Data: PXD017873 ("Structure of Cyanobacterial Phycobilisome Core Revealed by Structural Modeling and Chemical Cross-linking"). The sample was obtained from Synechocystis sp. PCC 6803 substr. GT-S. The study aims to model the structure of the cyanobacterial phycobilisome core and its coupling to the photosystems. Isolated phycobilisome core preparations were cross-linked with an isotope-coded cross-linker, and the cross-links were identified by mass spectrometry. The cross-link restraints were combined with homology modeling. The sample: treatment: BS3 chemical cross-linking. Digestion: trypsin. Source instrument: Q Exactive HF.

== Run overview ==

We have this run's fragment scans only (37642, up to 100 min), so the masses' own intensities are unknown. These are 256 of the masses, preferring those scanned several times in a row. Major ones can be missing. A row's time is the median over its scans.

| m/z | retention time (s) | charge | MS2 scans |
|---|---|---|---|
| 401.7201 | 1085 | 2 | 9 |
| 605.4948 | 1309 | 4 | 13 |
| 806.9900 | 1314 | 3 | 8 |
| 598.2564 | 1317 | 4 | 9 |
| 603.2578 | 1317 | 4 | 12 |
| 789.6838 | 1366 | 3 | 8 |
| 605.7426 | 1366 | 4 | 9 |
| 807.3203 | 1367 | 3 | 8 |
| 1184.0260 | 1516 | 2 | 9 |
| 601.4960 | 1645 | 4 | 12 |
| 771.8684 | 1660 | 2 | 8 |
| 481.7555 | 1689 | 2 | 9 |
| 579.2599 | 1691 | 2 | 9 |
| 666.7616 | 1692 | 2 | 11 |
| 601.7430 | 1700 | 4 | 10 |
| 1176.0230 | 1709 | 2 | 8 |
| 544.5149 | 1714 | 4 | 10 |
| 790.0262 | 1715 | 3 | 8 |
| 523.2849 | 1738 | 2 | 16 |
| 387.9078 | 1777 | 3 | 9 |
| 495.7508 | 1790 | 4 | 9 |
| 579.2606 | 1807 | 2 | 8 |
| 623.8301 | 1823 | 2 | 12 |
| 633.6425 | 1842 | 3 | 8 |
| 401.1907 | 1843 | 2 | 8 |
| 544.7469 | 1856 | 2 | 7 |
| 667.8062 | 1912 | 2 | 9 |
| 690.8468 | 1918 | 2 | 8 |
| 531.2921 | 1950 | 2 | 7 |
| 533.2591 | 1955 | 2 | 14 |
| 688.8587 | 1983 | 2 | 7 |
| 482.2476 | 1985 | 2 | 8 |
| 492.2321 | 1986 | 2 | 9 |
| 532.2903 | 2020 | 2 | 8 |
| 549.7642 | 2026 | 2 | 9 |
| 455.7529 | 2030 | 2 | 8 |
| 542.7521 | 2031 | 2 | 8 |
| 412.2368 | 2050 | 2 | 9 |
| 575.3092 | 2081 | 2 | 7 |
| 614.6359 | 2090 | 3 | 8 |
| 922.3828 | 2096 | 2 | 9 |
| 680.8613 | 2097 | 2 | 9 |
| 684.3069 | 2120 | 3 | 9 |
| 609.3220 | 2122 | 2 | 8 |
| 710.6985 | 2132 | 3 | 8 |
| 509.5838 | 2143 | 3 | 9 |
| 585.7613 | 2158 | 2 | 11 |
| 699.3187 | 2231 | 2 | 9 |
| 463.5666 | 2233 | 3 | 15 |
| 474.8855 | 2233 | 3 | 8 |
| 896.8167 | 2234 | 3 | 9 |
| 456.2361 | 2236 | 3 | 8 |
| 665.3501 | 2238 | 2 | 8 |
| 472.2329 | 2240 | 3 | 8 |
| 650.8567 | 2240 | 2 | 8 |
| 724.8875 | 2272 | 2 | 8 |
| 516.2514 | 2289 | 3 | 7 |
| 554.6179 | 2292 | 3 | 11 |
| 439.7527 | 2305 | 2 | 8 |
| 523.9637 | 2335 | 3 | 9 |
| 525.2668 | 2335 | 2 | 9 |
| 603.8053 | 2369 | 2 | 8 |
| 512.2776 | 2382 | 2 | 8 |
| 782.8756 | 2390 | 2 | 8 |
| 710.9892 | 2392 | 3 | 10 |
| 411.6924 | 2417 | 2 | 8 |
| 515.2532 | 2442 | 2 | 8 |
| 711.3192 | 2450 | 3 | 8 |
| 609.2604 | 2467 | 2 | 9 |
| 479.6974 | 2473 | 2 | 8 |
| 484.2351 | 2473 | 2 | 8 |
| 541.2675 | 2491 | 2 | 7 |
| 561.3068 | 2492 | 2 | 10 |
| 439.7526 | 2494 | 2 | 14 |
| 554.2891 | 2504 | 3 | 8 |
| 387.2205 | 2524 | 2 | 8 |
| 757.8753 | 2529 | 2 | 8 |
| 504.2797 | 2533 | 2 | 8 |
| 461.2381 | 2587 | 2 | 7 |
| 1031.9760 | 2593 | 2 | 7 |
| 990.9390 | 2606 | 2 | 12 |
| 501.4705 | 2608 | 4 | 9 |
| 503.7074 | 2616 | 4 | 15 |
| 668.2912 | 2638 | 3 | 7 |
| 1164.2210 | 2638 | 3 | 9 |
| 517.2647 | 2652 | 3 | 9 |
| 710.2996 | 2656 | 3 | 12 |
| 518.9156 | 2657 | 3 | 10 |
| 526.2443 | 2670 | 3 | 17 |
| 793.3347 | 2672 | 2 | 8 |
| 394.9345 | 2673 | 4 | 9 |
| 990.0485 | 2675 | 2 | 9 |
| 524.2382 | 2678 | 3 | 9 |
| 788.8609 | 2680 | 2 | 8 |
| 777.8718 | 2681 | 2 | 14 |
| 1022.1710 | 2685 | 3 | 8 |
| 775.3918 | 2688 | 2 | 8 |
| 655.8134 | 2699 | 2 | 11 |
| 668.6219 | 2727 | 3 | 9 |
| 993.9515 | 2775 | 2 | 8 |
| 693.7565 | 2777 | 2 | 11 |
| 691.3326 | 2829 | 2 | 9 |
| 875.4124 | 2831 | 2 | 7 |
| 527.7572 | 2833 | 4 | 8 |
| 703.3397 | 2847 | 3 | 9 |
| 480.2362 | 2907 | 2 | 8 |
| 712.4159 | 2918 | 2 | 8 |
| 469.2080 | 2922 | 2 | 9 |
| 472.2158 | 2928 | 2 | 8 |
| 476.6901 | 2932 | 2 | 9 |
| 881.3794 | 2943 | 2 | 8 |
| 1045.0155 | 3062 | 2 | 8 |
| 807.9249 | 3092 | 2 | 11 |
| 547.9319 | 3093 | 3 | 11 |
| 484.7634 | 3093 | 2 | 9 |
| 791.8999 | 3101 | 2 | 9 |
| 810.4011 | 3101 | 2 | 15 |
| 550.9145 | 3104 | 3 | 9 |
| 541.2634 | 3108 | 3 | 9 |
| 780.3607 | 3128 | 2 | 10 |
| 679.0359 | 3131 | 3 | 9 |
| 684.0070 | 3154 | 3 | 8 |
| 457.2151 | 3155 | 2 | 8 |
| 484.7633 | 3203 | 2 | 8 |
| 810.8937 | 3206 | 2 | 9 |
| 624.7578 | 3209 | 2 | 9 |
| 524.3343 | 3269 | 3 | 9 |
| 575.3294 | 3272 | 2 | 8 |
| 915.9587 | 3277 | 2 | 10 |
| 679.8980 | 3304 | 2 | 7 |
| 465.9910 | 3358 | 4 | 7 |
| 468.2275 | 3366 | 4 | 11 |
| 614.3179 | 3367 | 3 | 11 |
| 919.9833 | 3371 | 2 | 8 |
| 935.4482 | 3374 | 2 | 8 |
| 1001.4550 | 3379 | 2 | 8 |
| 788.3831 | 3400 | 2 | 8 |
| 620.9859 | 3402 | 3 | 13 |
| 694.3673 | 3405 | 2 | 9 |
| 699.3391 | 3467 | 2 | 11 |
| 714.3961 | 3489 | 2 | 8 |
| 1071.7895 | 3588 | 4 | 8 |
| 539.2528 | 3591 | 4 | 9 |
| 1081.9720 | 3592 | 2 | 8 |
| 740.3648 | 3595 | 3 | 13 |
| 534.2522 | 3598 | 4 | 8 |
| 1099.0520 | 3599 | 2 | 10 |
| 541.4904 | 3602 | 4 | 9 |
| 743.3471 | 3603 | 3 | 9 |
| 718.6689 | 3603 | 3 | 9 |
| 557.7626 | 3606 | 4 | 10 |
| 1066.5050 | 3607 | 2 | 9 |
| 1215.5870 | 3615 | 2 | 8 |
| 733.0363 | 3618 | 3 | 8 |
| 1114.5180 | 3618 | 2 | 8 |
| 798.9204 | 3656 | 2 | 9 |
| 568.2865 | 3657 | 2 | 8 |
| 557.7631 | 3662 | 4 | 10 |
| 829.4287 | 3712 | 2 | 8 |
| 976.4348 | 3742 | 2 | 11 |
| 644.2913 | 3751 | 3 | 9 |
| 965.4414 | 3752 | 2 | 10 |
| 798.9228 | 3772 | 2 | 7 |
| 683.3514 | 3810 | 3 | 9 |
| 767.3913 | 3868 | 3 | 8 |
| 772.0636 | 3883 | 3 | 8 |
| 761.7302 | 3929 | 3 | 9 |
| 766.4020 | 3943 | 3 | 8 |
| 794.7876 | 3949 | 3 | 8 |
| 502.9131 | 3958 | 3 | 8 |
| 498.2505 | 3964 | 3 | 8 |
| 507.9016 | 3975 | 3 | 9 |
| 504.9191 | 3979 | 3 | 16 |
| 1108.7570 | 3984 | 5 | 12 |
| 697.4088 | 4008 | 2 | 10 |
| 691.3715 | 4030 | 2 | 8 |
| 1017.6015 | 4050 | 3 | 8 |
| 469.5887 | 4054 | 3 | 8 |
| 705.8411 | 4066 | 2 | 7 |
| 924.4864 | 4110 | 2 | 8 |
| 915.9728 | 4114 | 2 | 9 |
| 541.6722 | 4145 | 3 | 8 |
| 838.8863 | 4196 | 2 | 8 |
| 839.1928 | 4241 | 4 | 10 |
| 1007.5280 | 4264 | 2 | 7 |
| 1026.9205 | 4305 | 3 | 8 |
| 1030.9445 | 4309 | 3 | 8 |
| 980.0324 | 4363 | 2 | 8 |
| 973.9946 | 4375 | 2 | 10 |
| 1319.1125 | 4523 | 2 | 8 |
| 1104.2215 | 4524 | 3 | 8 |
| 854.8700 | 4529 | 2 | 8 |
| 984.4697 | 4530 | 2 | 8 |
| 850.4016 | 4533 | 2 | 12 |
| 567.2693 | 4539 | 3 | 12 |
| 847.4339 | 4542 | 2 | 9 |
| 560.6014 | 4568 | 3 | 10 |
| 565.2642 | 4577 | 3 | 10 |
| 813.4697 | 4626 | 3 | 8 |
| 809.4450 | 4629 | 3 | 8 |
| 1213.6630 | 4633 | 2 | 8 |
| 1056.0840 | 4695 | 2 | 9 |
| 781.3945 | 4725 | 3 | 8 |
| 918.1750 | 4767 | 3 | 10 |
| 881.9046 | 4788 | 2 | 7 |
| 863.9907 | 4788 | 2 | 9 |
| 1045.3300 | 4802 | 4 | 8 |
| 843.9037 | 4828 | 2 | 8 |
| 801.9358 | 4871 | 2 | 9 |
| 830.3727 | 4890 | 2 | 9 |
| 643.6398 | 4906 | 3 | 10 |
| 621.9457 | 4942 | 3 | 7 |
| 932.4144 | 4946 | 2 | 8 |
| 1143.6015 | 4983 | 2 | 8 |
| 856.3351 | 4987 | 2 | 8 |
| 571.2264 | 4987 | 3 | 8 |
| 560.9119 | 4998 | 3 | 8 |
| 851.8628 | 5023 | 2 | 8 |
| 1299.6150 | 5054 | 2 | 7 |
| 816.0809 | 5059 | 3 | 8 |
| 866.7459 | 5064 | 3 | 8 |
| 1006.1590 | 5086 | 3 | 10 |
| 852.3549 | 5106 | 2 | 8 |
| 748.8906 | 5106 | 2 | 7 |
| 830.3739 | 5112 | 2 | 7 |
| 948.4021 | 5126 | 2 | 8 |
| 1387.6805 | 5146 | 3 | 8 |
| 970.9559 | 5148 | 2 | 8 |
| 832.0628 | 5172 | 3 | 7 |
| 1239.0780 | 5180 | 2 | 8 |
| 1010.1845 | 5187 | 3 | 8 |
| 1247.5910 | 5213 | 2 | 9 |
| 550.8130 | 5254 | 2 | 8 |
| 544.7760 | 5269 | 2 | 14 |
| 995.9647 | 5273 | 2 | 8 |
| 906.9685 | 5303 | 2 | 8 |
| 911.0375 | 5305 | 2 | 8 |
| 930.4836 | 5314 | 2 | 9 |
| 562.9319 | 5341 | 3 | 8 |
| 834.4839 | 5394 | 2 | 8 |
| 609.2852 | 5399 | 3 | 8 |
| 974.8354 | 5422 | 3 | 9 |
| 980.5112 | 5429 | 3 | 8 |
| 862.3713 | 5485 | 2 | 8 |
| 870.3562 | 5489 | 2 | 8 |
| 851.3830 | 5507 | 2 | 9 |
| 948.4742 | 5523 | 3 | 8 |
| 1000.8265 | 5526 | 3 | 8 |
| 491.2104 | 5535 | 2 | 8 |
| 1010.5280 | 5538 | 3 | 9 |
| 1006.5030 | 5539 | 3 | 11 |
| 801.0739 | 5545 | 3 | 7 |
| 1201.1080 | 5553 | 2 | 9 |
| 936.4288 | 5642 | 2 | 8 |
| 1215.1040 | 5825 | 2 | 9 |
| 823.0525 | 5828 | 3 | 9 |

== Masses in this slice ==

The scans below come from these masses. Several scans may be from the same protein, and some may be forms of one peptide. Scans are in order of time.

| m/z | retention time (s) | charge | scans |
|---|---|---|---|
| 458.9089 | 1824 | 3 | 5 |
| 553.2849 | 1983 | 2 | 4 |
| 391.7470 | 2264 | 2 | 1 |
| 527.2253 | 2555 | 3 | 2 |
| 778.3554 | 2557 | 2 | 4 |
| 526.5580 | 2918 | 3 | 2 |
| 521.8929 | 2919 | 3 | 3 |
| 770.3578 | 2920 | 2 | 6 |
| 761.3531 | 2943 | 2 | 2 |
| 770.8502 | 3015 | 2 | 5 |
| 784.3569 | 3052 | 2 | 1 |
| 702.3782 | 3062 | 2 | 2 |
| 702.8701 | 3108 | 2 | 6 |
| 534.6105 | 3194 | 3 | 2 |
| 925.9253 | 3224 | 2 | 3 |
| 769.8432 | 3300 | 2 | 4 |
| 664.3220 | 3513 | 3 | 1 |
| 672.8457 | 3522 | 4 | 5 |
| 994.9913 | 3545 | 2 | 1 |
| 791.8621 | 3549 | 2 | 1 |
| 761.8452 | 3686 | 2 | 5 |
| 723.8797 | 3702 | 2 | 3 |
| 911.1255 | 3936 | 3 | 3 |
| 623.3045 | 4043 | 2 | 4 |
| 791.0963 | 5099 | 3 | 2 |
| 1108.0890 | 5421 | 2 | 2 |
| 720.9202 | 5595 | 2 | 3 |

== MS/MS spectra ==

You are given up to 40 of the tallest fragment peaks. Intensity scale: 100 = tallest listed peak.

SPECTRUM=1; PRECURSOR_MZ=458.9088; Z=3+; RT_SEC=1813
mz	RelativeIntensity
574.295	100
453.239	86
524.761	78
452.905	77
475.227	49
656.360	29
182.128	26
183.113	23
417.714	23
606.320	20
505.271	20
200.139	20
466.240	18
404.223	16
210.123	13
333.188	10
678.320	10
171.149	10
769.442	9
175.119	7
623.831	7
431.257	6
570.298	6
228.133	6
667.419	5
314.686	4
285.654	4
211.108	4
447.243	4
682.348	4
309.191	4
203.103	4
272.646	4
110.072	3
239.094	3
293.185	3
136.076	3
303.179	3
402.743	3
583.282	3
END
Fragment assignments: 136.076 immonium Y; 175.119 y1; 200.139 a2; 210.123 b2-H2O; 211.108 b2-NH3; 228.133 b2; 303.179 y3; 309.191 b3-H2O; 417.714 y7++; 452.905 precursor-H2O+++; 453.239 precursor-H2O+++ iso1; 466.240 y4; 475.227 y8++; 524.761 y9++; 574.295 y10++; 623.831 y11++; 678.320 y6
Proposed peptide: QVVVDRPDYAGR - near certain
Protein: ATP-dependent zinc metalloprotease FtsH 3 (ftsH3, P72991)

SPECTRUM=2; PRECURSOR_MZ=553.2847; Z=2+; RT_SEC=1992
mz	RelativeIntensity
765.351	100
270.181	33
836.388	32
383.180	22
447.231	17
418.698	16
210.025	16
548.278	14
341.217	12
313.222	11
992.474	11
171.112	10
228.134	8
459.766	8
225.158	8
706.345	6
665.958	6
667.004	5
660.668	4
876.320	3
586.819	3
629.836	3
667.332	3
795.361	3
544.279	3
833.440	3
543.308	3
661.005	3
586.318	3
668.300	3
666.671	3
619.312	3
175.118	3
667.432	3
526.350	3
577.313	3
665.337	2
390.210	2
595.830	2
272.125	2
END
Fragment assignments: 171.112 b2; 175.118 y1; 228.134 GVA internal; 270.181 b3; 313.222 a4; 341.217 b4; 383.180 y6++; 418.698 y7++; 544.279 precursor-H2O++; 668.300 y5; 765.351 y6; 836.388 y7; 992.474 y9
Proposed peptide: LGVAPYNESR - near certain
Protein: Phycobilisome 32.1 kDa linker polypeptide, phycocyanin-associated, rod 1 (cpcC1, P73203)

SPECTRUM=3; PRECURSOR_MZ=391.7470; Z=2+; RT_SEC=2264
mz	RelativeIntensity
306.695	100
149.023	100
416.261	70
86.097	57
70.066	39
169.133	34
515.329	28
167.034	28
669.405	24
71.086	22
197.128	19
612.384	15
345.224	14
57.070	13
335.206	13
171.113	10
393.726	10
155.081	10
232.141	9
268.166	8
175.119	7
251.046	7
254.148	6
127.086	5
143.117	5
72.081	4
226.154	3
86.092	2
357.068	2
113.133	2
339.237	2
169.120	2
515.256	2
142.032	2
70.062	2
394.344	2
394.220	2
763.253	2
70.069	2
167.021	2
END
Fragment assignments: 70.066 immonium P; 72.081 immonium V; 86.097 immonium L/I; 127.086 GP-CO internal; 143.117 a2; 155.081 GP internal; 169.133 PV-CO internal; 171.113 b2; 175.119 y1; 197.128 PV internal; 232.141 y2; 254.148 GPV internal; 268.166 b3; 306.695 y6++; 335.206 y7++; 345.224 y3; 416.261 y4; 515.329 y5; 612.384 y6; 669.405 y7
Proposed peptide: LGPVALGR - near certain
Protein: ATP-dependent zinc metalloprotease FtsH 3 (ftsH3, P72991)

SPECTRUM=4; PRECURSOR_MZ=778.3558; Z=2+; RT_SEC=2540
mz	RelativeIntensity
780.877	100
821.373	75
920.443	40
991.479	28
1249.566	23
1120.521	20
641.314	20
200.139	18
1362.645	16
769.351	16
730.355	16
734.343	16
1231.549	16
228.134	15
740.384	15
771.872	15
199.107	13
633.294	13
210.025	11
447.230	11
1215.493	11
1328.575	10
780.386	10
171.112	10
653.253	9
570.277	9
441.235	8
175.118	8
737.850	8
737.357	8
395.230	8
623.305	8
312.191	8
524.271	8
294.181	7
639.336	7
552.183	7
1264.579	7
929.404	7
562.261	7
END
Fragment assignments: 175.118 y1; 200.139 a2; 228.134 b2; 653.253 y5; 769.351 precursor-H2O++; 929.404 y7; 1215.493 y10; 1264.579 y11-CH4SO; 1328.575 y11
Proposed peptide: QVLGNDYIM[Oxidation]DSER - very likely
Protein: Phycobilisome 32.1 kDa linker polypeptide, phycocyanin-associated, rod 1 (cpcC1, P73203)

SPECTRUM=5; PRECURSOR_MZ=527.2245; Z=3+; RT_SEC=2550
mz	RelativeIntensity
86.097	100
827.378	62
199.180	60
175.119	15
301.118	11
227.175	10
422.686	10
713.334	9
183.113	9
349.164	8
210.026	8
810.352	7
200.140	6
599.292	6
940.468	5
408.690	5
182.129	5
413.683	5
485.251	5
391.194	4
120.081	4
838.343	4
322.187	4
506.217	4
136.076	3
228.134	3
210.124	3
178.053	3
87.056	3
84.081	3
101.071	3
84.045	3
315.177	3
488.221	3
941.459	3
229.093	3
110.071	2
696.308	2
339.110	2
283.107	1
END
Fragment assignments: -
Proposed peptide: none found

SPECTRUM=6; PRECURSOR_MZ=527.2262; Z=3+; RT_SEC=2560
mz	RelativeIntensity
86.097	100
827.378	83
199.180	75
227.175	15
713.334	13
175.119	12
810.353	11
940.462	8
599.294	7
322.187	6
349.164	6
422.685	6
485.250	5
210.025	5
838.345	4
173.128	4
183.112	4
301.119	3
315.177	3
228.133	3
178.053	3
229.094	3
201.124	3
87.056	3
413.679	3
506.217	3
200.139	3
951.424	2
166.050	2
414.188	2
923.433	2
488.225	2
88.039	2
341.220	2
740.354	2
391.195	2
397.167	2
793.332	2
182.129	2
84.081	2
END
Fragment assignments: -
Proposed peptide: no peptide assigned

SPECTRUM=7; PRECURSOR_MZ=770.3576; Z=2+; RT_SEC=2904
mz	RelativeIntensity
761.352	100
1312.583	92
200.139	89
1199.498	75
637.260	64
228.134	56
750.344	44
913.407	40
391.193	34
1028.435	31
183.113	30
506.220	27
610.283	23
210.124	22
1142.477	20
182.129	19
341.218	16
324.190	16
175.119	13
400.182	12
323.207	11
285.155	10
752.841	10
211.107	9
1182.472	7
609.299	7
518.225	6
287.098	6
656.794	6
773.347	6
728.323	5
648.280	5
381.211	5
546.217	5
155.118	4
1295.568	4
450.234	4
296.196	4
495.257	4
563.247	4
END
Relative to scan 4, this peptide measures about 16.00 Da lighter. Shared peaks include scan 4's b2 and y1. Moved by the same mass: that scan's y5 to 637.260, y7 to 913.407, y10 to 1199.498, y11 to 1312.583.
Fragment assignments: 175.119 y1; 200.139 a2; 210.124 b2-H2O; 211.107 b2-NH3; 228.134 b2; 285.155 LGN internal; 287.098 GND internal; 323.207 b3-H2O; 324.190 b3-NH3; 341.218 b3; 381.211 b4-NH3; 391.193 y3; 400.182 LGND internal; 495.257 b5-NH3; 506.220 y4; 609.299 b6-H2O; 610.283 b6-NH3; 637.260 y5; 648.280 y11-NH3++; 656.794 y11++; 750.344 y6; 761.352 precursor-H2O++; 773.347 b7-NH3; 913.407 y7; 1028.435 y8; 1142.477 y9; 1182.472 y10-NH3; 1199.498 y10; 1312.583 y11
Proposed peptide: QVLGNDYIMDSER - near certain
Protein: Phycobilisome 32.1 kDa linker polypeptide, phycocyanin-associated, rod 1 (cpcC1, P73203)

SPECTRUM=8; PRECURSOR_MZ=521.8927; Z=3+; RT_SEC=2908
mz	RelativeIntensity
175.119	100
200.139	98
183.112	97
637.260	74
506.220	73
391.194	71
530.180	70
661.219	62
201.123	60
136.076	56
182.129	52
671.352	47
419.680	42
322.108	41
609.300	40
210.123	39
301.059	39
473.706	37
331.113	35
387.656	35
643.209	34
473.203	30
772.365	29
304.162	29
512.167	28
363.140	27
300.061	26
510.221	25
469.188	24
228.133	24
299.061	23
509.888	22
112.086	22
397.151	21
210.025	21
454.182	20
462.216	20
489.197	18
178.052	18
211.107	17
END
Fragment assignments: -
Proposed peptide: unknown

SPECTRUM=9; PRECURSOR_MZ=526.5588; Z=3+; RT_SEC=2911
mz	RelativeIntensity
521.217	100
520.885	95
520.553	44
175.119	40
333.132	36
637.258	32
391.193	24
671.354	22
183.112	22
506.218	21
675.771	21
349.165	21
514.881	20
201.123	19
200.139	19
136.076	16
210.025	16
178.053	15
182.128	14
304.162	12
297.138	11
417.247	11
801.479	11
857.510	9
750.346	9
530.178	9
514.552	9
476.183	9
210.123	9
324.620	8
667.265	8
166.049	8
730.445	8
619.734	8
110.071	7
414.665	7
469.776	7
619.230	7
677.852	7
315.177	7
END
Relative to scan 7, this peptide measures about 37.95 Da heavier. The peaks in common include scan 7's y1, y3, y4, y5 and y6. Shifted by that mass, divided by the ion's charge: that scan's y11++ to 675.771.
Fragment assignments: 136.076 immonium Y; 175.119 y1; 200.139 a2; 210.123 b2-H2O; 304.162 y2; 391.193 y3; 506.218 y4; 520.553 precursor-H2O+++; 520.885 precursor-NH3+++; 521.217 precursor-NH3+++ iso1; 619.230 y10++; 619.734 y10++ iso1; 637.258 y5; 667.265 y11-NH3++; 675.771 y11++; 750.346 y6
Proposed peptide: QVLGNDYIMDSER, carrying a potassium ion in place of a proton (+37.956 Da) at an undetermined site - very likely
Protein: Phycobilisome 32.1 kDa linker polypeptide, phycocyanin-associated, rod 1 (cpcC1, P73203)

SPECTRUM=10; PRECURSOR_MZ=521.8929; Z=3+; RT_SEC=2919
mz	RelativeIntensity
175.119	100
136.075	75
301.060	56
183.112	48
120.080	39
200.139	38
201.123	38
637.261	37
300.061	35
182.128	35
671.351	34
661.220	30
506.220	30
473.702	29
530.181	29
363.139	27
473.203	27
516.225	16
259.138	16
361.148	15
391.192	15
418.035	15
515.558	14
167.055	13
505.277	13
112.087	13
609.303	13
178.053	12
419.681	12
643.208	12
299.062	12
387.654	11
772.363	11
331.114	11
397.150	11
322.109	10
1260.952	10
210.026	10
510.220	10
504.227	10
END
Fragment assignments: 112.087 immonium R-NH3; 136.075 immonium Y; 175.119 y1; 200.139 a2; 322.109 y5-H2O++; 331.114 y5++; 387.654 y6++; 391.192 y3; 516.225 precursor-NH3+++; 530.181 y4; 609.303 b6-H2O; 643.208 y5-H2O; 661.220 y5; 772.363 b7-H2O
Proposed peptide: QVLGNDYIMDSER with an aluminium ion in place of three protons (+23.958 Da); the site is not settled - toss-up
Protein: Phycobilisome 32.1 kDa linker polypeptide, phycocyanin-associated, rod 1 (cpcC1, P73203), if the peptide is right

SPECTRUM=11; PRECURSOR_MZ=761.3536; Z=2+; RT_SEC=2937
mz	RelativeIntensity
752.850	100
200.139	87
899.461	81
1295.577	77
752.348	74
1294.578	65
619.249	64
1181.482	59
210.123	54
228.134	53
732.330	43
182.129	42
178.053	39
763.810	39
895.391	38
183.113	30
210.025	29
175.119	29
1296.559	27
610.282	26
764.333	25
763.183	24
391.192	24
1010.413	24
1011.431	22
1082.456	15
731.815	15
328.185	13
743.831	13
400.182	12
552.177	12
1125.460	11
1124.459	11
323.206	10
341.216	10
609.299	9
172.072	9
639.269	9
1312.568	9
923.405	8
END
Compared with scan 7, the neutral mass is about 18.01 Da lighter. Shared peaks include that scan's b2, b3, y1 and y3. Shifted by that mass: that scan's y5 to 619.249, y6 to 732.330, y7 to 895.391, y8 to 1010.413, y9 to 1124.459.
Fragment assignments: 172.072 GN internal; 175.119 y1; 200.139 a2; 210.123 b2-H2O; 228.134 b2; 323.206 b3-H2O; 341.216 b3; 391.192 y3; 400.182 LGND internal; 609.299 b6-H2O; 610.282 b6-NH3; 619.249 y5; 639.269 y11-NH3++; 732.330 y6; 752.348 precursor-H2O++; 752.850 precursor-H2O++ iso1; 895.391 y7; 1010.413 y8; 1124.459 y9; 1125.460 y9 iso1; 1181.482 y10; 1294.578 y11; 1295.577 y11 iso1
Proposed peptide: QVLGNDYIMD[Dehydrated]SER - very likely
Protein: Phycobilisome 32.1 kDa linker polypeptide, phycocyanin-associated, rod 1 (cpcC1, P73203)

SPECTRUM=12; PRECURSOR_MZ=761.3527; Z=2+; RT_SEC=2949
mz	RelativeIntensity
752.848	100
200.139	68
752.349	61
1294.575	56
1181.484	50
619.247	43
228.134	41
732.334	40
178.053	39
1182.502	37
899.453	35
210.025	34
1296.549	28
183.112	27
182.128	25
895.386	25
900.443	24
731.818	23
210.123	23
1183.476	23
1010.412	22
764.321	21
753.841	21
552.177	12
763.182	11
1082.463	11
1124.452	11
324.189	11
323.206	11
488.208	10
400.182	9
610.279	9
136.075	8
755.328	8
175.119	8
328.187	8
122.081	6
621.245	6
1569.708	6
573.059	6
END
Same precursor as scan 11 and at about the same time. Shared peaks include that scan's y1, y5, y6, y7, y8, y9, y10 and y11.
Fragment assignments: 136.075 immonium Y; 175.119 y1; 200.139 a2; 210.123 b2-H2O; 228.134 b2; 323.206 b3-H2O; 324.189 b3-NH3; 400.182 LGND internal; 488.208 y4; 610.279 b6-NH3; 619.247 y5; 732.334 y6; 752.349 precursor-H2O++; 752.848 precursor-NH3++; 895.386 y7; 1010.412 y8; 1124.452 y9; 1181.484 y10; 1294.575 y11
Proposed peptide: QVLGNDYIMD[Dehydrated]SER - toss-up; alternatively QVLGNDYIMDS[Dehydrated]ER - long shot; alternatively QVLGNDYIMDSE[Dehydrated]R - long shot
Protein: Phycobilisome 32.1 kDa linker polypeptide, phycocyanin-associated, rod 1 (cpcC1, P73203)

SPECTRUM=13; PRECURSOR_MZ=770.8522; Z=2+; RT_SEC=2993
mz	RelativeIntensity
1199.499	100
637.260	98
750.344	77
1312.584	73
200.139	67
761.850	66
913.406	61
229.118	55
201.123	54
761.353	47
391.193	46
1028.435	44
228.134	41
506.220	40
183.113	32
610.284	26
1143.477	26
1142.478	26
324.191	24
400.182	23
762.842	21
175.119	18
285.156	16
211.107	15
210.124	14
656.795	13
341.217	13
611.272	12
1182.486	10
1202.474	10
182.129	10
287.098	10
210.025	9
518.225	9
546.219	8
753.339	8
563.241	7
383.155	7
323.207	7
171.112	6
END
Fragment assignments: 171.112 LG internal; 175.119 y1; 200.139 a2; 210.124 b2-H2O; 211.107 b2-NH3; 228.134 b2; 285.156 LGN internal; 287.098 GND internal; 323.207 b3-H2O; 324.191 b3-NH3; 341.217 b3; 391.193 y3; 400.182 LGND internal; 506.220 y4; 610.284 b6-NH3; 637.260 y5; 656.795 y11++; 750.344 y6; 761.353 precursor-H2O++; 761.850 precursor-NH3++; 913.406 y7; 1028.435 y8; 1142.478 y9; 1143.477 y9 iso1; 1199.499 y10; 1312.584 y11
Proposed peptide: QVLGNDYIMDSER with an M+1 precursor - very likely; alternatively Q[Deamidated]VLGNDYIMDSER - long shot
Protein: Phycobilisome 32.1 kDa linker polypeptide, phycocyanin-associated, rod 1 (cpcC1, P73203)

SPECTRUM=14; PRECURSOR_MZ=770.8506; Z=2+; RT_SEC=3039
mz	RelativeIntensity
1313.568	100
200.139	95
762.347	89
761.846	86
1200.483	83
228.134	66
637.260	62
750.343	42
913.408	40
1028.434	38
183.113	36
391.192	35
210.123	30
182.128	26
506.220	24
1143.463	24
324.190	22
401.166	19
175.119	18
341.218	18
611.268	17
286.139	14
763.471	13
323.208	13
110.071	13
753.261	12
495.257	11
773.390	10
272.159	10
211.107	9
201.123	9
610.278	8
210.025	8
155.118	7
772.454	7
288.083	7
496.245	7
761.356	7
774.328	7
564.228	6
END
Compared with scan 7, this peptide measures about 0.99 Da heavier. The peaks in common include scan 7's b3, y1, y3, y4, y5, y6, y7 and y8. Moved by the same mass: that scan's y9 to 1143.463, y10 to 1200.483, y11 to 1313.568.
Fragment assignments: 175.119 y1; 200.139 a2; 210.123 b2-H2O; 211.107 b2-NH3; 228.134 b2; 286.139 LGN[Deamidated] internal; 288.083 GN[Deamidated]D internal; 323.208 b3-H2O; 324.190 b3-NH3; 341.218 b3; 391.192 y3; 401.166 LGN[Deamidated]D internal; 495.257 b5-H2O; 496.245 b5-NH3; 506.220 y4; 610.278 b6-H2O; 611.268 b6-NH3; 637.260 y5; 750.343 y6; 761.846 precursor-H2O++; 762.347 precursor-H2O++ iso1; 774.328 b7-NH3; 913.408 y7; 1028.434 y8; 1143.463 y9; 1200.483 y10; 1313.568 y11
Proposed peptide: QVLGN[Deamidated]DYIMDSER - near certain
Protein: Phycobilisome 32.1 kDa linker polypeptide, phycocyanin-associated, rod 1 (cpcC1, P73203)

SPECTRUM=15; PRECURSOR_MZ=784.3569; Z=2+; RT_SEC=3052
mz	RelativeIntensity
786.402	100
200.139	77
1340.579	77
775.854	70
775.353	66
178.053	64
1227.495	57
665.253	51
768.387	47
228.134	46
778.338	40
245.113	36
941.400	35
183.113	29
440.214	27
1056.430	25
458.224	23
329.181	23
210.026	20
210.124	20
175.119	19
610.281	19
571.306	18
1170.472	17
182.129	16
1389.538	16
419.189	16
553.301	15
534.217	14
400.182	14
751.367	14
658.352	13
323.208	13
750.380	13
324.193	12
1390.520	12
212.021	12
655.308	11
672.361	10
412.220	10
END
Relative to scan 7, this peptide measures about 28.00 Da heavier. Recurring here: that scan's b2 and y1. Shifted by that mass: that scan's y3 to 419.189, y4 to 534.217, y5 to 665.253, y6 to 778.338, y7 to 941.400.
Fragment assignments: 175.119 y1; 200.139 a2; 210.124 b2-H2O; 228.134 b2; 323.208 b3-H2O; 324.193 b3-NH3; 400.182 LGND internal; 419.189 y3; 534.217 y4; 610.281 b6-NH3; 665.253 y5; 775.353 precursor-H2O++; 775.854 precursor-H2O++ iso1; 778.338 y6; 941.400 y7; 1056.430 y8; 1170.472 y9; 1227.495 y10; 1340.579 y11
Proposed peptide: QVLGNDYIMDS[Formyl]ER - very likely
Protein: Phycobilisome 32.1 kDa linker polypeptide, phycocyanin-associated, rod 1 (cpcC1, P73203)

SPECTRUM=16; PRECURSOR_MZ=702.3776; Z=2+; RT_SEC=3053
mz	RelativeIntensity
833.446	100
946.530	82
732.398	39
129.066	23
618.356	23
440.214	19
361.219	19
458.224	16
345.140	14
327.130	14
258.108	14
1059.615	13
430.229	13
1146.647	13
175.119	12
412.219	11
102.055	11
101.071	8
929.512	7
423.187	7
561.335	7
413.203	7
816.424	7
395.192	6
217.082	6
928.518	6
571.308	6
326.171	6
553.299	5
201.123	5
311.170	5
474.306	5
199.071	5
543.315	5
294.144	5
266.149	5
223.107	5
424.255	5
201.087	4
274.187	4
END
Fragment assignments: 101.071 a2; 102.055 immonium E; 129.066 b2; 175.119 y1; 199.071 ES-H2O internal; 201.087 AE internal; 201.123 SL internal; 217.082 ES internal; 258.108 b3; 274.187 y2; 327.130 b4-H2O; 345.140 b4; 361.219 y3; 430.229 a5; 440.214 b5-H2O; 458.224 b5; 474.306 y4; 543.315 a6; 553.299 b6-H2O; 561.335 y5; 571.308 b6; 618.356 y6; 732.398 y7; 816.424 y8-NH3; 833.446 y8; 928.518 y9-H2O; 929.512 y9-NH3; 946.530 y9; 1059.615 y10; 1146.647 y11
Proposed peptide: GAESLLTNGSISVR - near certain
Protein: Phycobilisome 32.1 kDa linker polypeptide, phycocyanin-associated, rod 1 (cpcC1, P73203)

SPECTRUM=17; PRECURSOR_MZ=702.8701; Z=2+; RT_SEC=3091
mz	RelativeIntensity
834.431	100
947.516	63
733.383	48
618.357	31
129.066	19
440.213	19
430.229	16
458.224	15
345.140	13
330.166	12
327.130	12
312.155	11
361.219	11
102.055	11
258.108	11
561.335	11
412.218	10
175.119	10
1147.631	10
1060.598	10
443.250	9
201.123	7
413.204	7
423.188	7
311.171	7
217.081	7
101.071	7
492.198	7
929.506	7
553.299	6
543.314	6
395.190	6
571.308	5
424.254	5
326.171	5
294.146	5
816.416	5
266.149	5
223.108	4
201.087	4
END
Relative to scan 16, this peptide measures about 0.98 Da heavier. Shared peaks include that scan's b3, b4, b5, b6, y1, y3, y5 and y6. Moved by the same mass: that scan's y7 to 733.383, y8 to 834.431, y9 to 947.516, y10 to 1060.598, y11 to 1147.631.
Fragment assignments: 101.071 a2; 102.055 immonium E; 129.066 b2; 175.119 y1; 201.087 AE internal; 201.123 SL internal; 217.081 ES internal; 258.108 b3; 312.155 ESL-H2O internal; 327.130 b4-H2O; 330.166 ESL internal; 345.140 b4; 361.219 y3; 430.229 a5; 440.213 b5-H2O; 443.250 ESLL internal; 458.224 b5; 543.314 a6; 553.299 b6-H2O; 561.335 y5; 571.308 b6; 618.357 y6; 733.383 y7; 816.416 y8-H2O; 834.431 y8; 929.506 y9-H2O; 947.516 y9; 1060.598 y10; 1147.631 y11
Proposed peptide: GAESLLTN[Deamidated]GSISVR - near certain
Protein: Phycobilisome 32.1 kDa linker polypeptide, phycocyanin-associated, rod 1 (cpcC1, P73203)

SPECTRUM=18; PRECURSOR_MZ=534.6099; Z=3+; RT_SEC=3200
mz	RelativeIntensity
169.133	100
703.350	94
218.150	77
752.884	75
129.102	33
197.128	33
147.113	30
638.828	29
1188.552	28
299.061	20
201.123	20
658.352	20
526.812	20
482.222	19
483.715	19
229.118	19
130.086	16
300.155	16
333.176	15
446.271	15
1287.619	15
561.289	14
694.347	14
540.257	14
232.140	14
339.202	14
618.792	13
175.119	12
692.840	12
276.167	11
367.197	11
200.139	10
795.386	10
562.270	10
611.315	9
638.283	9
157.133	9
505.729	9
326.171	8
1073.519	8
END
Fragment assignments: 129.102 y1-H2O; 130.086 y1-NH3; 147.113 y1; 169.133 a2; 197.128 b2; 200.139 y2-H2O; 201.123 y2-NH3; 218.150 y2; 229.118 VE internal; 326.171 b3; 333.176 y3; 561.289 y5; 638.828 y11++; 692.840 b12++; 694.347 y12-H2O++; 703.350 y12++; 752.884 y13++; 795.386 y7
Proposed peptide: PVELRPDFSLDDAK - near certain
Protein: Phycobilisome 32.1 kDa linker polypeptide, phycocyanin-associated, rod 1 (cpcC1, P73203)

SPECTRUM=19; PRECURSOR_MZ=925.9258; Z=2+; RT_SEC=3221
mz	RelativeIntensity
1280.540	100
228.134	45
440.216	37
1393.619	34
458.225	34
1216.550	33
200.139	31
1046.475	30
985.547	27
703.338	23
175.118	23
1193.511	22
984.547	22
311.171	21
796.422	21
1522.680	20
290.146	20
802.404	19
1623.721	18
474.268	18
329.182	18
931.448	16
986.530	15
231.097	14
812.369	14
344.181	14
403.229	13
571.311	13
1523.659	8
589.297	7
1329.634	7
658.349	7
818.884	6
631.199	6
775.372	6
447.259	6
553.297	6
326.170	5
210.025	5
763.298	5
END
Fragment assignments: 175.118 y1; 200.139 a2; 228.134 b2; 231.097 TE internal; 290.146 y2; 311.171 b3-H2O; 326.170 LTE-H2O internal; 329.182 b3; 344.181 LTE internal; 403.229 y3; 440.216 b4-H2O; 458.225 b4; 474.268 y4; 553.297 b5-H2O; 571.311 b5; 589.297 y5; 658.349 b6; 703.338 y6; 802.404 y7; 812.369 y14++; 931.448 y8; 1046.475 y9; 1193.511 y10; 1216.550 y11-CH4SO; 1280.540 y11; 1329.634 y12-CH4SO; 1393.619 y12; 1522.680 y13; 1623.721 y14
Proposed peptide: NLTEISM[Oxidation]DEVNDAIDR - near certain
Protein: ATP-dependent zinc metalloprotease FtsH 3 (ftsH3, P72991)

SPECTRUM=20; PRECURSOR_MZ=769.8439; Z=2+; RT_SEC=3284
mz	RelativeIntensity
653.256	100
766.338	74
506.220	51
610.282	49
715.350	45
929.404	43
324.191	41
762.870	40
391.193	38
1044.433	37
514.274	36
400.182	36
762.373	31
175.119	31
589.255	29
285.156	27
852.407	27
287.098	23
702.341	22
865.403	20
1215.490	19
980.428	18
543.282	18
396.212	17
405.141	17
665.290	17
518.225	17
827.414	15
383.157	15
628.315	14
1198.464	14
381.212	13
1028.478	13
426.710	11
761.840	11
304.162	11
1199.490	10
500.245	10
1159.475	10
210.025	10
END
Relative to scan 4, this peptide measures about 17.02 Da lighter. The peaks in common include scan 4's y1, y5, y7 and y10.
Fragment assignments: 175.119 y1; 285.156 LGN internal; 287.098 GND internal; 304.162 y2; 324.191 b3; 381.212 b4; 391.193 y3; 400.182 LGND internal; 506.220 y4; 589.255 y5-CH4SO; 610.282 b6; 653.256 y5; 702.341 y6-CH4SO; 766.338 y6; 865.403 y7-CH4SO; 929.404 y7; 980.428 y8-CH4SO; 1044.433 y8; 1198.464 y10-NH3; 1215.490 y10
Proposed peptide: [Gln->pyro-Glu]-QVLGNDYIM[Oxidation]DSER - near certain
Protein: Phycobilisome 32.1 kDa linker polypeptide, phycocyanin-associated, rod 1 (cpcC1, P73203)

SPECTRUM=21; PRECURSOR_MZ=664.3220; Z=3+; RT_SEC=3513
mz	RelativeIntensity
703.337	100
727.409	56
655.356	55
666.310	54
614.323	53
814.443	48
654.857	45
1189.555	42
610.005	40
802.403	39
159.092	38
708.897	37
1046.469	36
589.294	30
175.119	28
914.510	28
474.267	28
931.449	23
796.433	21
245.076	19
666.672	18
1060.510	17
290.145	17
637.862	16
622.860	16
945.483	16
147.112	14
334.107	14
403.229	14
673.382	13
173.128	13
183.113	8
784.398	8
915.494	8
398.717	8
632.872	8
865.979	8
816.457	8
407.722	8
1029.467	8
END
Against scan 19, this peptide measures about 140.11 Da heavier. Shared peaks include that scan's y2, y3, y4, y5, y6, y7, y8 and y9.
Fragment assignments: 175.119 y1; 245.076 DE internal; 290.145 y2; 334.107 SMD internal; 398.717 b7-H2O++; 403.229 y3; 407.722 b7++; 474.267 y4; 589.294 y5; 614.323 b5; 703.337 y6; 727.409 b6; 784.398 y7-H2O; 796.433 b7-H2O; 802.403 y7; 814.443 b7; 931.449 y8; 945.483 b8; 1046.469 y9; 1060.510 b9; 1189.555 b10
Proposed peptide: RNLTEISMDEVNDAIDR - near certain
Protein: ATP-dependent zinc metalloprotease FtsH 3 (ftsH3, P72991)

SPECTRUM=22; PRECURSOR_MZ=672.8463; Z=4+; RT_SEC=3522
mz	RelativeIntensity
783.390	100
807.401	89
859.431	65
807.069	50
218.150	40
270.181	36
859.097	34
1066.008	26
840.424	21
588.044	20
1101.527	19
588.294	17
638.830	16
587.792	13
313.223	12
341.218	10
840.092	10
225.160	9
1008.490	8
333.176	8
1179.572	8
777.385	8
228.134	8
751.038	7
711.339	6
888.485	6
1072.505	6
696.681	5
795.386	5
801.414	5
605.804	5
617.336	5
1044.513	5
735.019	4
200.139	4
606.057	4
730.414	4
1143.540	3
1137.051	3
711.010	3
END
Compared with scan 18, this peptide measures about 1086.55 Da heavier. The peaks in common include scan 18's y2, y3, y7 and y11++.
Fragment assignments: 200.139 y2-H2O; 218.150 y2; 228.134 GVA internal; 270.181 b3; 313.223 a4; 333.176 y3; 341.218 b4; 638.830 y11++; 696.681 y18+++; 751.038 y19+++; 777.385 y7-H2O; 783.390 y20+++; 795.386 y7; 801.414 y14++; 807.069 y21+++; 807.401 y21+++ iso1; 840.092 y22+++; 840.424 y22+++ iso1; 859.097 y23+++; 859.431 y23+++ iso1; 1044.513 y18++
Proposed peptide: LGVAPYNESRPVELRPDFSLDDAK - very likely
Protein: Phycobilisome 32.1 kDa linker polypeptide, phycocyanin-associated, rod 1 (cpcC1, P73203)

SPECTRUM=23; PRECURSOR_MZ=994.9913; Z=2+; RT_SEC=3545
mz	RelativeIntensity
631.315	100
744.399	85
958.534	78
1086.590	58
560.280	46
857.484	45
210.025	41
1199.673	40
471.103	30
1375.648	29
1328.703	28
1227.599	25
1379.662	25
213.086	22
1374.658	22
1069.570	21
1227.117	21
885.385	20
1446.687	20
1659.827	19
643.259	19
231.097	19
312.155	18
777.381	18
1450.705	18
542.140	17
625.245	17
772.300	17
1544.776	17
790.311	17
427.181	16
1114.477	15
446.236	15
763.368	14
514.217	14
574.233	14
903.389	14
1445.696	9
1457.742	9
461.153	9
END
Fragment assignments: 213.086 b2-H2O; 231.097 b2; 312.155 b3-H2O; 427.181 b4-H2O; 446.236 y4; 461.153 DSEE internal; 514.217 b5-H2O; 560.280 y5; 631.315 y6; 643.259 b6-H2O; 744.399 y7; 772.300 b7-H2O; 790.311 b7; 857.484 y8; 885.385 b8-H2O; 903.389 b8; 958.534 y9; 1069.570 y10-NH3; 1086.590 y10; 1114.477 b10-H2O; 1199.673 y11; 1328.703 y12; 1457.742 y13; 1544.776 y14; 1659.827 y15
Proposed peptide: ETVDSEELQTLLANNNAK - near certain
Protein: ATP-dependent zinc metalloprotease FtsH 3 (ftsH3, P72991)

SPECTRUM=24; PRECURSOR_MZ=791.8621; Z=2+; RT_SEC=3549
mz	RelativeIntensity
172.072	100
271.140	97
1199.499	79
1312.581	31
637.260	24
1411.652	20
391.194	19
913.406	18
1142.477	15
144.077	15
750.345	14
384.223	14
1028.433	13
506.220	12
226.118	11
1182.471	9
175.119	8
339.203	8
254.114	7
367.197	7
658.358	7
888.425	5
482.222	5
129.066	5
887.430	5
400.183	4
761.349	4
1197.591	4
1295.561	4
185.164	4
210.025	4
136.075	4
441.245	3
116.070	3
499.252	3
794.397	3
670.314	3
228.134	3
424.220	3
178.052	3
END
Relative to scan 7, this peptide measures about 43.01 Da heavier. Recurring here: that scan's y4, y5, y6, y7, y8, y9, y10 and y11. Shifted by that mass: that scan's b2 to 271.140, b3 to 384.223.
Fragment assignments: 136.075 immonium Y; 144.077 a1; 172.072 b1; 175.119 y1; 254.114 b2-NH3; 271.140 b2; 367.197 b3-NH3; 384.223 b3; 391.194 y3; 400.183 LGND internal; 424.220 b4-NH3; 441.245 b4; 506.220 y4; 637.260 y5; 670.314 b6; 750.345 y6; 913.406 y7; 1028.433 y8; 1142.477 y9; 1182.471 y10-NH3; 1199.499 y10; 1295.561 y11-NH3; 1312.581 y11; 1411.652 y12
Proposed peptide: [Carbamyl]-QVLGNDYIMDSER - likely
Protein: Phycobilisome 32.1 kDa linker polypeptide, phycocyanin-associated, rod 1 (cpcC1, P73203), if the peptide is right

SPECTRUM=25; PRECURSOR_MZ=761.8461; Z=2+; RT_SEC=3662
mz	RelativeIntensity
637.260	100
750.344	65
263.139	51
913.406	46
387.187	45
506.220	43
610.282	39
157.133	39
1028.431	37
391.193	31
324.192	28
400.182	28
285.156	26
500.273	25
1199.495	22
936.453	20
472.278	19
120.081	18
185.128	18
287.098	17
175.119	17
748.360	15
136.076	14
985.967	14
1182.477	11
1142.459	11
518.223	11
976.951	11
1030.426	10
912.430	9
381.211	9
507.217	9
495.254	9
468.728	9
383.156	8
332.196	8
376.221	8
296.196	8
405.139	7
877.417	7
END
Compared with scan 20, the neutral mass is about 16.00 Da lighter. Recurring here: scan 20's b3, b4, b6, y1, y3 and y4. Moved by the same mass: that scan's y5 to 637.260, y6 to 750.344, y7 to 913.406, y8 to 1028.431, y10 to 1199.495.
Fragment assignments: 136.076 immonium Y; 175.119 y1; 285.156 LGN internal; 287.098 GND internal; 296.196 a3; 324.192 b3; 381.211 b4; 391.193 y3; 400.182 LGND internal; 495.254 b5; 506.220 y4; 610.282 b6; 637.260 y5; 750.344 y6; 913.406 y7; 1028.431 y8; 1182.477 y10-NH3; 1199.495 y10
Proposed peptide: [Gln->pyro-Glu]-QVLGNDYIMDSER - near certain
Protein: Phycobilisome 32.1 kDa linker polypeptide, phycocyanin-associated, rod 1 (cpcC1, P73203)

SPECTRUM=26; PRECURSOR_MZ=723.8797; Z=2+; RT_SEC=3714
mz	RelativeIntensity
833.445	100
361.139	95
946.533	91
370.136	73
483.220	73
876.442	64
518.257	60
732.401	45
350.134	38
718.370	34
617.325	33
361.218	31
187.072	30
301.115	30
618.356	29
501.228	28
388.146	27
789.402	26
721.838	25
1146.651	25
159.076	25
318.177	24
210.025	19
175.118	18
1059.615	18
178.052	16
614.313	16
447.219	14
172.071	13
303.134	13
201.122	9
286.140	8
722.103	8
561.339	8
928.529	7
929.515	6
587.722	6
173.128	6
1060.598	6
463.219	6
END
Against scan 16, this peptide measures about 43.00 Da heavier. Shared peaks include scan 16's y3, y5, y6, y7, y8, y9, y10 and y11. Moved by the same mass: scan 16's b2 to 172.071, b3 to 301.115, b4 to 388.146, b5 to 501.228, b6 to 614.313.
Fragment assignments: 172.071 b2; 173.128 SL-CO internal; 175.118 y1; 201.122 SL internal; 301.115 b3; 361.218 y3; 370.136 b4-H2O; 388.146 b4; 483.220 b5-H2O; 501.228 b5; 561.339 y5; 614.313 b6; 618.356 y6; 732.401 y7; 833.445 y8; 928.529 y9-H2O; 929.515 y9-NH3; 946.533 y9; 1059.615 y10; 1146.651 y11
Proposed peptide: [Carbamyl]-GAESLLTNGSISVR - very likely
Protein: Phycobilisome 32.1 kDa linker polypeptide, phycocyanin-associated, rod 1 (cpcC1, P73203)

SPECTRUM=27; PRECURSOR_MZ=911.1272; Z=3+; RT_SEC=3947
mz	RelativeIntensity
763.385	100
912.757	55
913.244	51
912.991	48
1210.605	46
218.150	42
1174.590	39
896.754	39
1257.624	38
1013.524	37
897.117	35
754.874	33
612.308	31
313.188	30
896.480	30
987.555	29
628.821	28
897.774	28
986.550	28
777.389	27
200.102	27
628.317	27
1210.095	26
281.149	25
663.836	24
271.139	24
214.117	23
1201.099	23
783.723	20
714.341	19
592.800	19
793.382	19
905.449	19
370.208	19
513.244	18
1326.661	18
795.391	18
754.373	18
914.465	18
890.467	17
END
Fragment assignments: 214.117 b2; 218.150 y2; 281.149 y5++; 313.188 b3; 663.836 b12++; 777.389 y7-H2O; 795.391 y7; 905.449 precursor-NH3+++; 914.465 y16-NH3++; 1174.590 y20++; 1201.099 y21-H2O++; 1210.095 y21++; 1210.605 b11-NH3; 1257.624 b22++; 1326.661 b12
Proposed peptide: [Carbamyl]-LGVAPYNESRPVELRPDFSLDDAK - long shot
Protein: Phycobilisome 32.1 kDa linker polypeptide, phycocyanin-associated, rod 1 (cpcC1, P73203), if the peptide is right

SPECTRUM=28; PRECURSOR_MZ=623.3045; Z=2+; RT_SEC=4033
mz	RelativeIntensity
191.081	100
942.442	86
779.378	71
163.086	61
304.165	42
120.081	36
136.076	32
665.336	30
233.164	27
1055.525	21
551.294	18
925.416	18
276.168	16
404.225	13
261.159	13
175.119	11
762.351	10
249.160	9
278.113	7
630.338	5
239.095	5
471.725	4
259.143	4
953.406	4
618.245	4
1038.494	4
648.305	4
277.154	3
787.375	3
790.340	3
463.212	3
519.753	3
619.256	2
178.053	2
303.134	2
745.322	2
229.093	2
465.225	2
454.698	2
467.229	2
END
Fragment assignments: 120.081 immonium F; 136.076 immonium Y; 163.086 a1; 175.119 y1; 191.081 b1; 229.093 NN internal; 249.160 LY-CO internal; 259.143 y2-NH3; 276.168 y2; 277.154 LY internal; 278.113 YN internal; 304.165 b2; 404.225 y3; 463.212 y7-NH3++; 467.229 b3; 471.725 y7++; 519.753 y8-NH3++; 551.294 y4; 648.305 y5-NH3; 665.336 y5; 762.351 y6-NH3; 779.378 y6; 925.416 y7-NH3; 942.442 y7; 953.406 b7-NH3; 1038.494 y8-NH3; 1055.525 y8
Proposed peptide: [Carbamyl]-FLYNNFQTR - very likely
Protein: Phycobilisome 32.1 kDa linker polypeptide, phycocyanin-associated, rod 1 (cpcC1, P73203)

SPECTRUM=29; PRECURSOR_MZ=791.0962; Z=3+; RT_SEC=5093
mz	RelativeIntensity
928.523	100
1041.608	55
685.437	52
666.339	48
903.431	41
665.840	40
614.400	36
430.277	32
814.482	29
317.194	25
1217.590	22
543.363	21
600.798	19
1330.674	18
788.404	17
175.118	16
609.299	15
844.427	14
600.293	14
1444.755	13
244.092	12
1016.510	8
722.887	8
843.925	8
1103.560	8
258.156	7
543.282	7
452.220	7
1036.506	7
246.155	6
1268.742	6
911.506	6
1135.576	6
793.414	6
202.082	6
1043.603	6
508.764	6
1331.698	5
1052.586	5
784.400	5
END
Fragment assignments: 175.118 y1; 202.082 SN internal; 244.092 NE internal; 246.155 y2; 258.156 b2; 317.194 y3; 430.277 y4; 452.220 b9++; 508.764 b10++; 543.363 y5; 600.293 b12-H2O++; 600.798 b12-H2O++ iso1; 609.299 b12++; 614.400 y6; 665.840 b13++; 666.339 b13++ iso1; 685.437 y7; 788.404 b8; 814.482 y8; 843.925 b16++; 844.427 b16++ iso1; 903.431 b9; 911.506 y9-NH3; 928.523 y9; 1016.510 b10; 1041.608 y10; 1103.560 b11; 1217.590 b12; 1268.742 y12; 1330.674 b13
Proposed peptide: RTPGFTGADLSNLLNEAAILAAR - near certain
Protein: ATP-dependent zinc metalloprotease FtsH 3 (ftsH3, P72991)

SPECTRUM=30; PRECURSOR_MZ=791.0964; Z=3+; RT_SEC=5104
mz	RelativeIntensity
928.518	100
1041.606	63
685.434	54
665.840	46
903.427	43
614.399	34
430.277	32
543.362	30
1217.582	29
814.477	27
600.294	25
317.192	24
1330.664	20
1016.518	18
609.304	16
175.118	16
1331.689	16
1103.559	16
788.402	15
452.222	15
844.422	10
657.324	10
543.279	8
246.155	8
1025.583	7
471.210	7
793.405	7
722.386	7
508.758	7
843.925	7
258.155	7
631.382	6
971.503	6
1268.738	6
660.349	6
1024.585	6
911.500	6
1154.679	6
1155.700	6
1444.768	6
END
The same precursor as scan 29 and at about the same time. Recurring here: scan 29's y4, y5, y6, y7, y8, y9, y10 and y12.
Fragment assignments: 175.118 y1; 246.155 y2; 258.155 b2; 317.192 y3; 430.277 y4; 452.222 b9++; 508.758 b10++; 543.279 b11-H2O++; 543.362 y5; 600.294 b12-H2O++; 609.304 b12++; 614.399 y6; 657.324 b13-NH3++; 660.349 b6; 665.840 b13++; 685.434 y7; 722.386 b14++; 788.402 b8; 814.477 y8; 843.925 b16++; 844.422 b16++ iso1; 903.427 b9; 911.500 y9-NH3; 928.518 y9; 971.503 b19++; 1016.518 b10; 1024.585 y10-NH3; 1025.583 y10-NH3 iso1; 1041.606 y10; 1103.559 b11; 1154.679 y11; 1217.582 b12; 1268.738 y12; 1330.664 b13
Proposed peptide: RTPGFTGADLSNLLNEAAILAAR - near certain
Protein: ATP-dependent zinc metalloprotease FtsH 3 (ftsH3, P72991)

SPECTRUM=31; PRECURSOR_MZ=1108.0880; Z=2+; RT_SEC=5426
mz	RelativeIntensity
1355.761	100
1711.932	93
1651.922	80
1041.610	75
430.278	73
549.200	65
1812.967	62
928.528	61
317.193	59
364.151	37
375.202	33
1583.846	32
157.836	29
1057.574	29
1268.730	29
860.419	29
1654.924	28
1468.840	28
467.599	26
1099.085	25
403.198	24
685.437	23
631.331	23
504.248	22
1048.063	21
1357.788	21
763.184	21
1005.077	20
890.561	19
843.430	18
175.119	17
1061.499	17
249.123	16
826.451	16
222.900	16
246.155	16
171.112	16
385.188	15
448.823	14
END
Relative to scan 29, the neutral mass is about 156.11 Da lighter. The peaks in common include that scan's y1, y2, y3, y4, y7, y9, y10 and y12. Shifted by that mass: that scan's b10 to 860.419 (b9 here), b12 to 1061.499 (b11 here).
Fragment assignments: 171.112 a2; 175.119 y1; 246.155 y2; 249.123 FT internal; 317.193 y3; 375.202 a4; 385.188 b4-H2O; 403.198 b4; 430.278 y4; 504.248 b5; 685.437 y7; 860.419 b9; 928.528 y9; 1041.610 y10; 1057.574 y21++; 1061.499 b11; 1099.085 precursor-H2O++; 1268.730 y12; 1355.761 y13; 1468.840 y14; 1583.846 y15; 1654.924 y16; 1711.932 y17; 1812.967 y18
Proposed peptide: TPGFTGADLSNLLNEAAILAAR - near certain
Protein: ATP-dependent zinc metalloprotease FtsH 3 (ftsH3, P72991)

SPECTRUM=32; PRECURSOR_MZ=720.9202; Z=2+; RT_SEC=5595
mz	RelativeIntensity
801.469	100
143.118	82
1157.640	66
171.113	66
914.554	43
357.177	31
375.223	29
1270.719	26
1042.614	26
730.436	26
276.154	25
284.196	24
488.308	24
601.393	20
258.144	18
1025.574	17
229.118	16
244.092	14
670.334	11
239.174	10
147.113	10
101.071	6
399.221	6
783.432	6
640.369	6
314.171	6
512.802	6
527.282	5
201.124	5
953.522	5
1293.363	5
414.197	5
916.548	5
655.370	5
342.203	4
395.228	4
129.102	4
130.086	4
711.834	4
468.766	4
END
Fragment assignments: 101.071 immonium Q; 129.102 y1-H2O; 130.086 y1-NH3; 143.118 a2; 147.113 y1; 171.113 b2; 201.124 LD-CO internal; 229.118 LD internal; 244.092 DQ internal; 258.144 y2-H2O; 276.154 y2; 284.196 b3; 314.171 LAE internal; 342.203 ILD internal; 357.177 LDQ internal; 375.223 y3; 399.221 b4; 488.308 y4; 512.802 y9-H2O++; 527.282 b5; 601.393 y5; 640.369 b6; 730.436 y6; 801.469 y7; 914.554 y8; 953.522 b9; 1042.614 y9; 1157.640 y10; 1270.719 y11
Proposed peptide: GILDQLAEILVEK - near certain
Protein: ATP-dependent zinc metalloprotease FtsH 3 (ftsH3, P72991)

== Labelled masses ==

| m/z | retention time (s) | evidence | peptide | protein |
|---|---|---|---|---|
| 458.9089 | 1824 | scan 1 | QVVVDRPDYAGR | ftsH3 |
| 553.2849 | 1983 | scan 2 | LGVAPYNESR | cpcC1 |
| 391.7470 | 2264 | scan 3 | LGPVALGR | ftsH3 |
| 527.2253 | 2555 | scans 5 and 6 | unknown | - |
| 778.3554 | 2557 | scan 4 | QVLGNDYIM[Oxidation]DSER | cpcC1 |
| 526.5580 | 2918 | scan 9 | QVLGNDYIMDSER and a potassium ion in place of a proton (+37.956 Da), position not fixed by the fragments | cpcC1 |
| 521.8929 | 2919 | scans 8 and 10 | QVLGNDYIMDSER with an aluminium ion in place of three protons (+23.958 Da); the site is not settled (only a guess) | cpcC1, if the peptide is right |
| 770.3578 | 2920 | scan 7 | QVLGNDYIMDSER | cpcC1 |
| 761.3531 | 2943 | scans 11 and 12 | QVLGNDYIMD[Dehydrated]SER | cpcC1 |
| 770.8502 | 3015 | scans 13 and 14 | QVLGN[Deamidated]DYIMDSER | cpcC1 |
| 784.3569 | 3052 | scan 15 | QVLGNDYIMDS[Formyl]ER | cpcC1 |
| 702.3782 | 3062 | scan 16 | GAESLLTNGSISVR | cpcC1 |
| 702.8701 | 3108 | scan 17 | GAESLLTN[Deamidated]GSISVR | cpcC1 |
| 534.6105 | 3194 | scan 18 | PVELRPDFSLDDAK | cpcC1 |
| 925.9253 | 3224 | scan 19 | NLTEISM[Oxidation]DEVNDAIDR | ftsH3 |
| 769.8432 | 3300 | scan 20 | [Gln->pyro-Glu]-QVLGNDYIM[Oxidation]DSER | cpcC1 |
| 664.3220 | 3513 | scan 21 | RNLTEISMDEVNDAIDR | ftsH3 |
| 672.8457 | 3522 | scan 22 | LGVAPYNESRPVELRPDFSLDDAK | cpcC1 |
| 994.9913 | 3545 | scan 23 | ETVDSEELQTLLANNNAK | ftsH3 |
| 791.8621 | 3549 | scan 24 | [Carbamyl]-QVLGNDYIMDSER (uncertain) | cpcC1, if the peptide is right |
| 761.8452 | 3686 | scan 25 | [Gln->pyro-Glu]-QVLGNDYIMDSER | cpcC1 |
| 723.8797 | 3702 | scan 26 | [Carbamyl]-GAESLLTNGSISVR | cpcC1 |
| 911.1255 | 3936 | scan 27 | [Carbamyl]-LGVAPYNESRPVELRPDFSLDDAK (only a guess) | cpcC1, if the peptide is right |
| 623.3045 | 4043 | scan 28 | [Carbamyl]-FLYNNFQTR | cpcC1 |
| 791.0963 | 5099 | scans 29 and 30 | RTPGFTGADLSNLLNEAAILAAR | ftsH3 |
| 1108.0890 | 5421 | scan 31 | TPGFTGADLSNLLNEAAILAAR | ftsH3 |
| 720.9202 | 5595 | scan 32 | GILDQLAEILVEK | ftsH3 |

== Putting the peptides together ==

- Scans 1, 3, 19, 21, 23, 29, 30, 31 and 32: 8 peptides of ATP-dependent zinc metalloprotease FtsH 3 (ftsH3, P72991). These scans cover residues 325-336, 361-400, 525-532 and 581-611 of its 616 residues.
- Scans 2, 4, 7, 9, 11, 12, 13, 14, 15, 16, 17, 18, 20, 22, 25, 26 and 28: 6 peptides of Phycobilisome 32.1 kDa linker polypeptide, phycocyanin-associated, rod 1 (cpcC1, P73203). These scans cover residues 10-33, 42-54, 57-70 and 86-94 of its 291 residues. Scans 10, 24 and 27 may belong here too.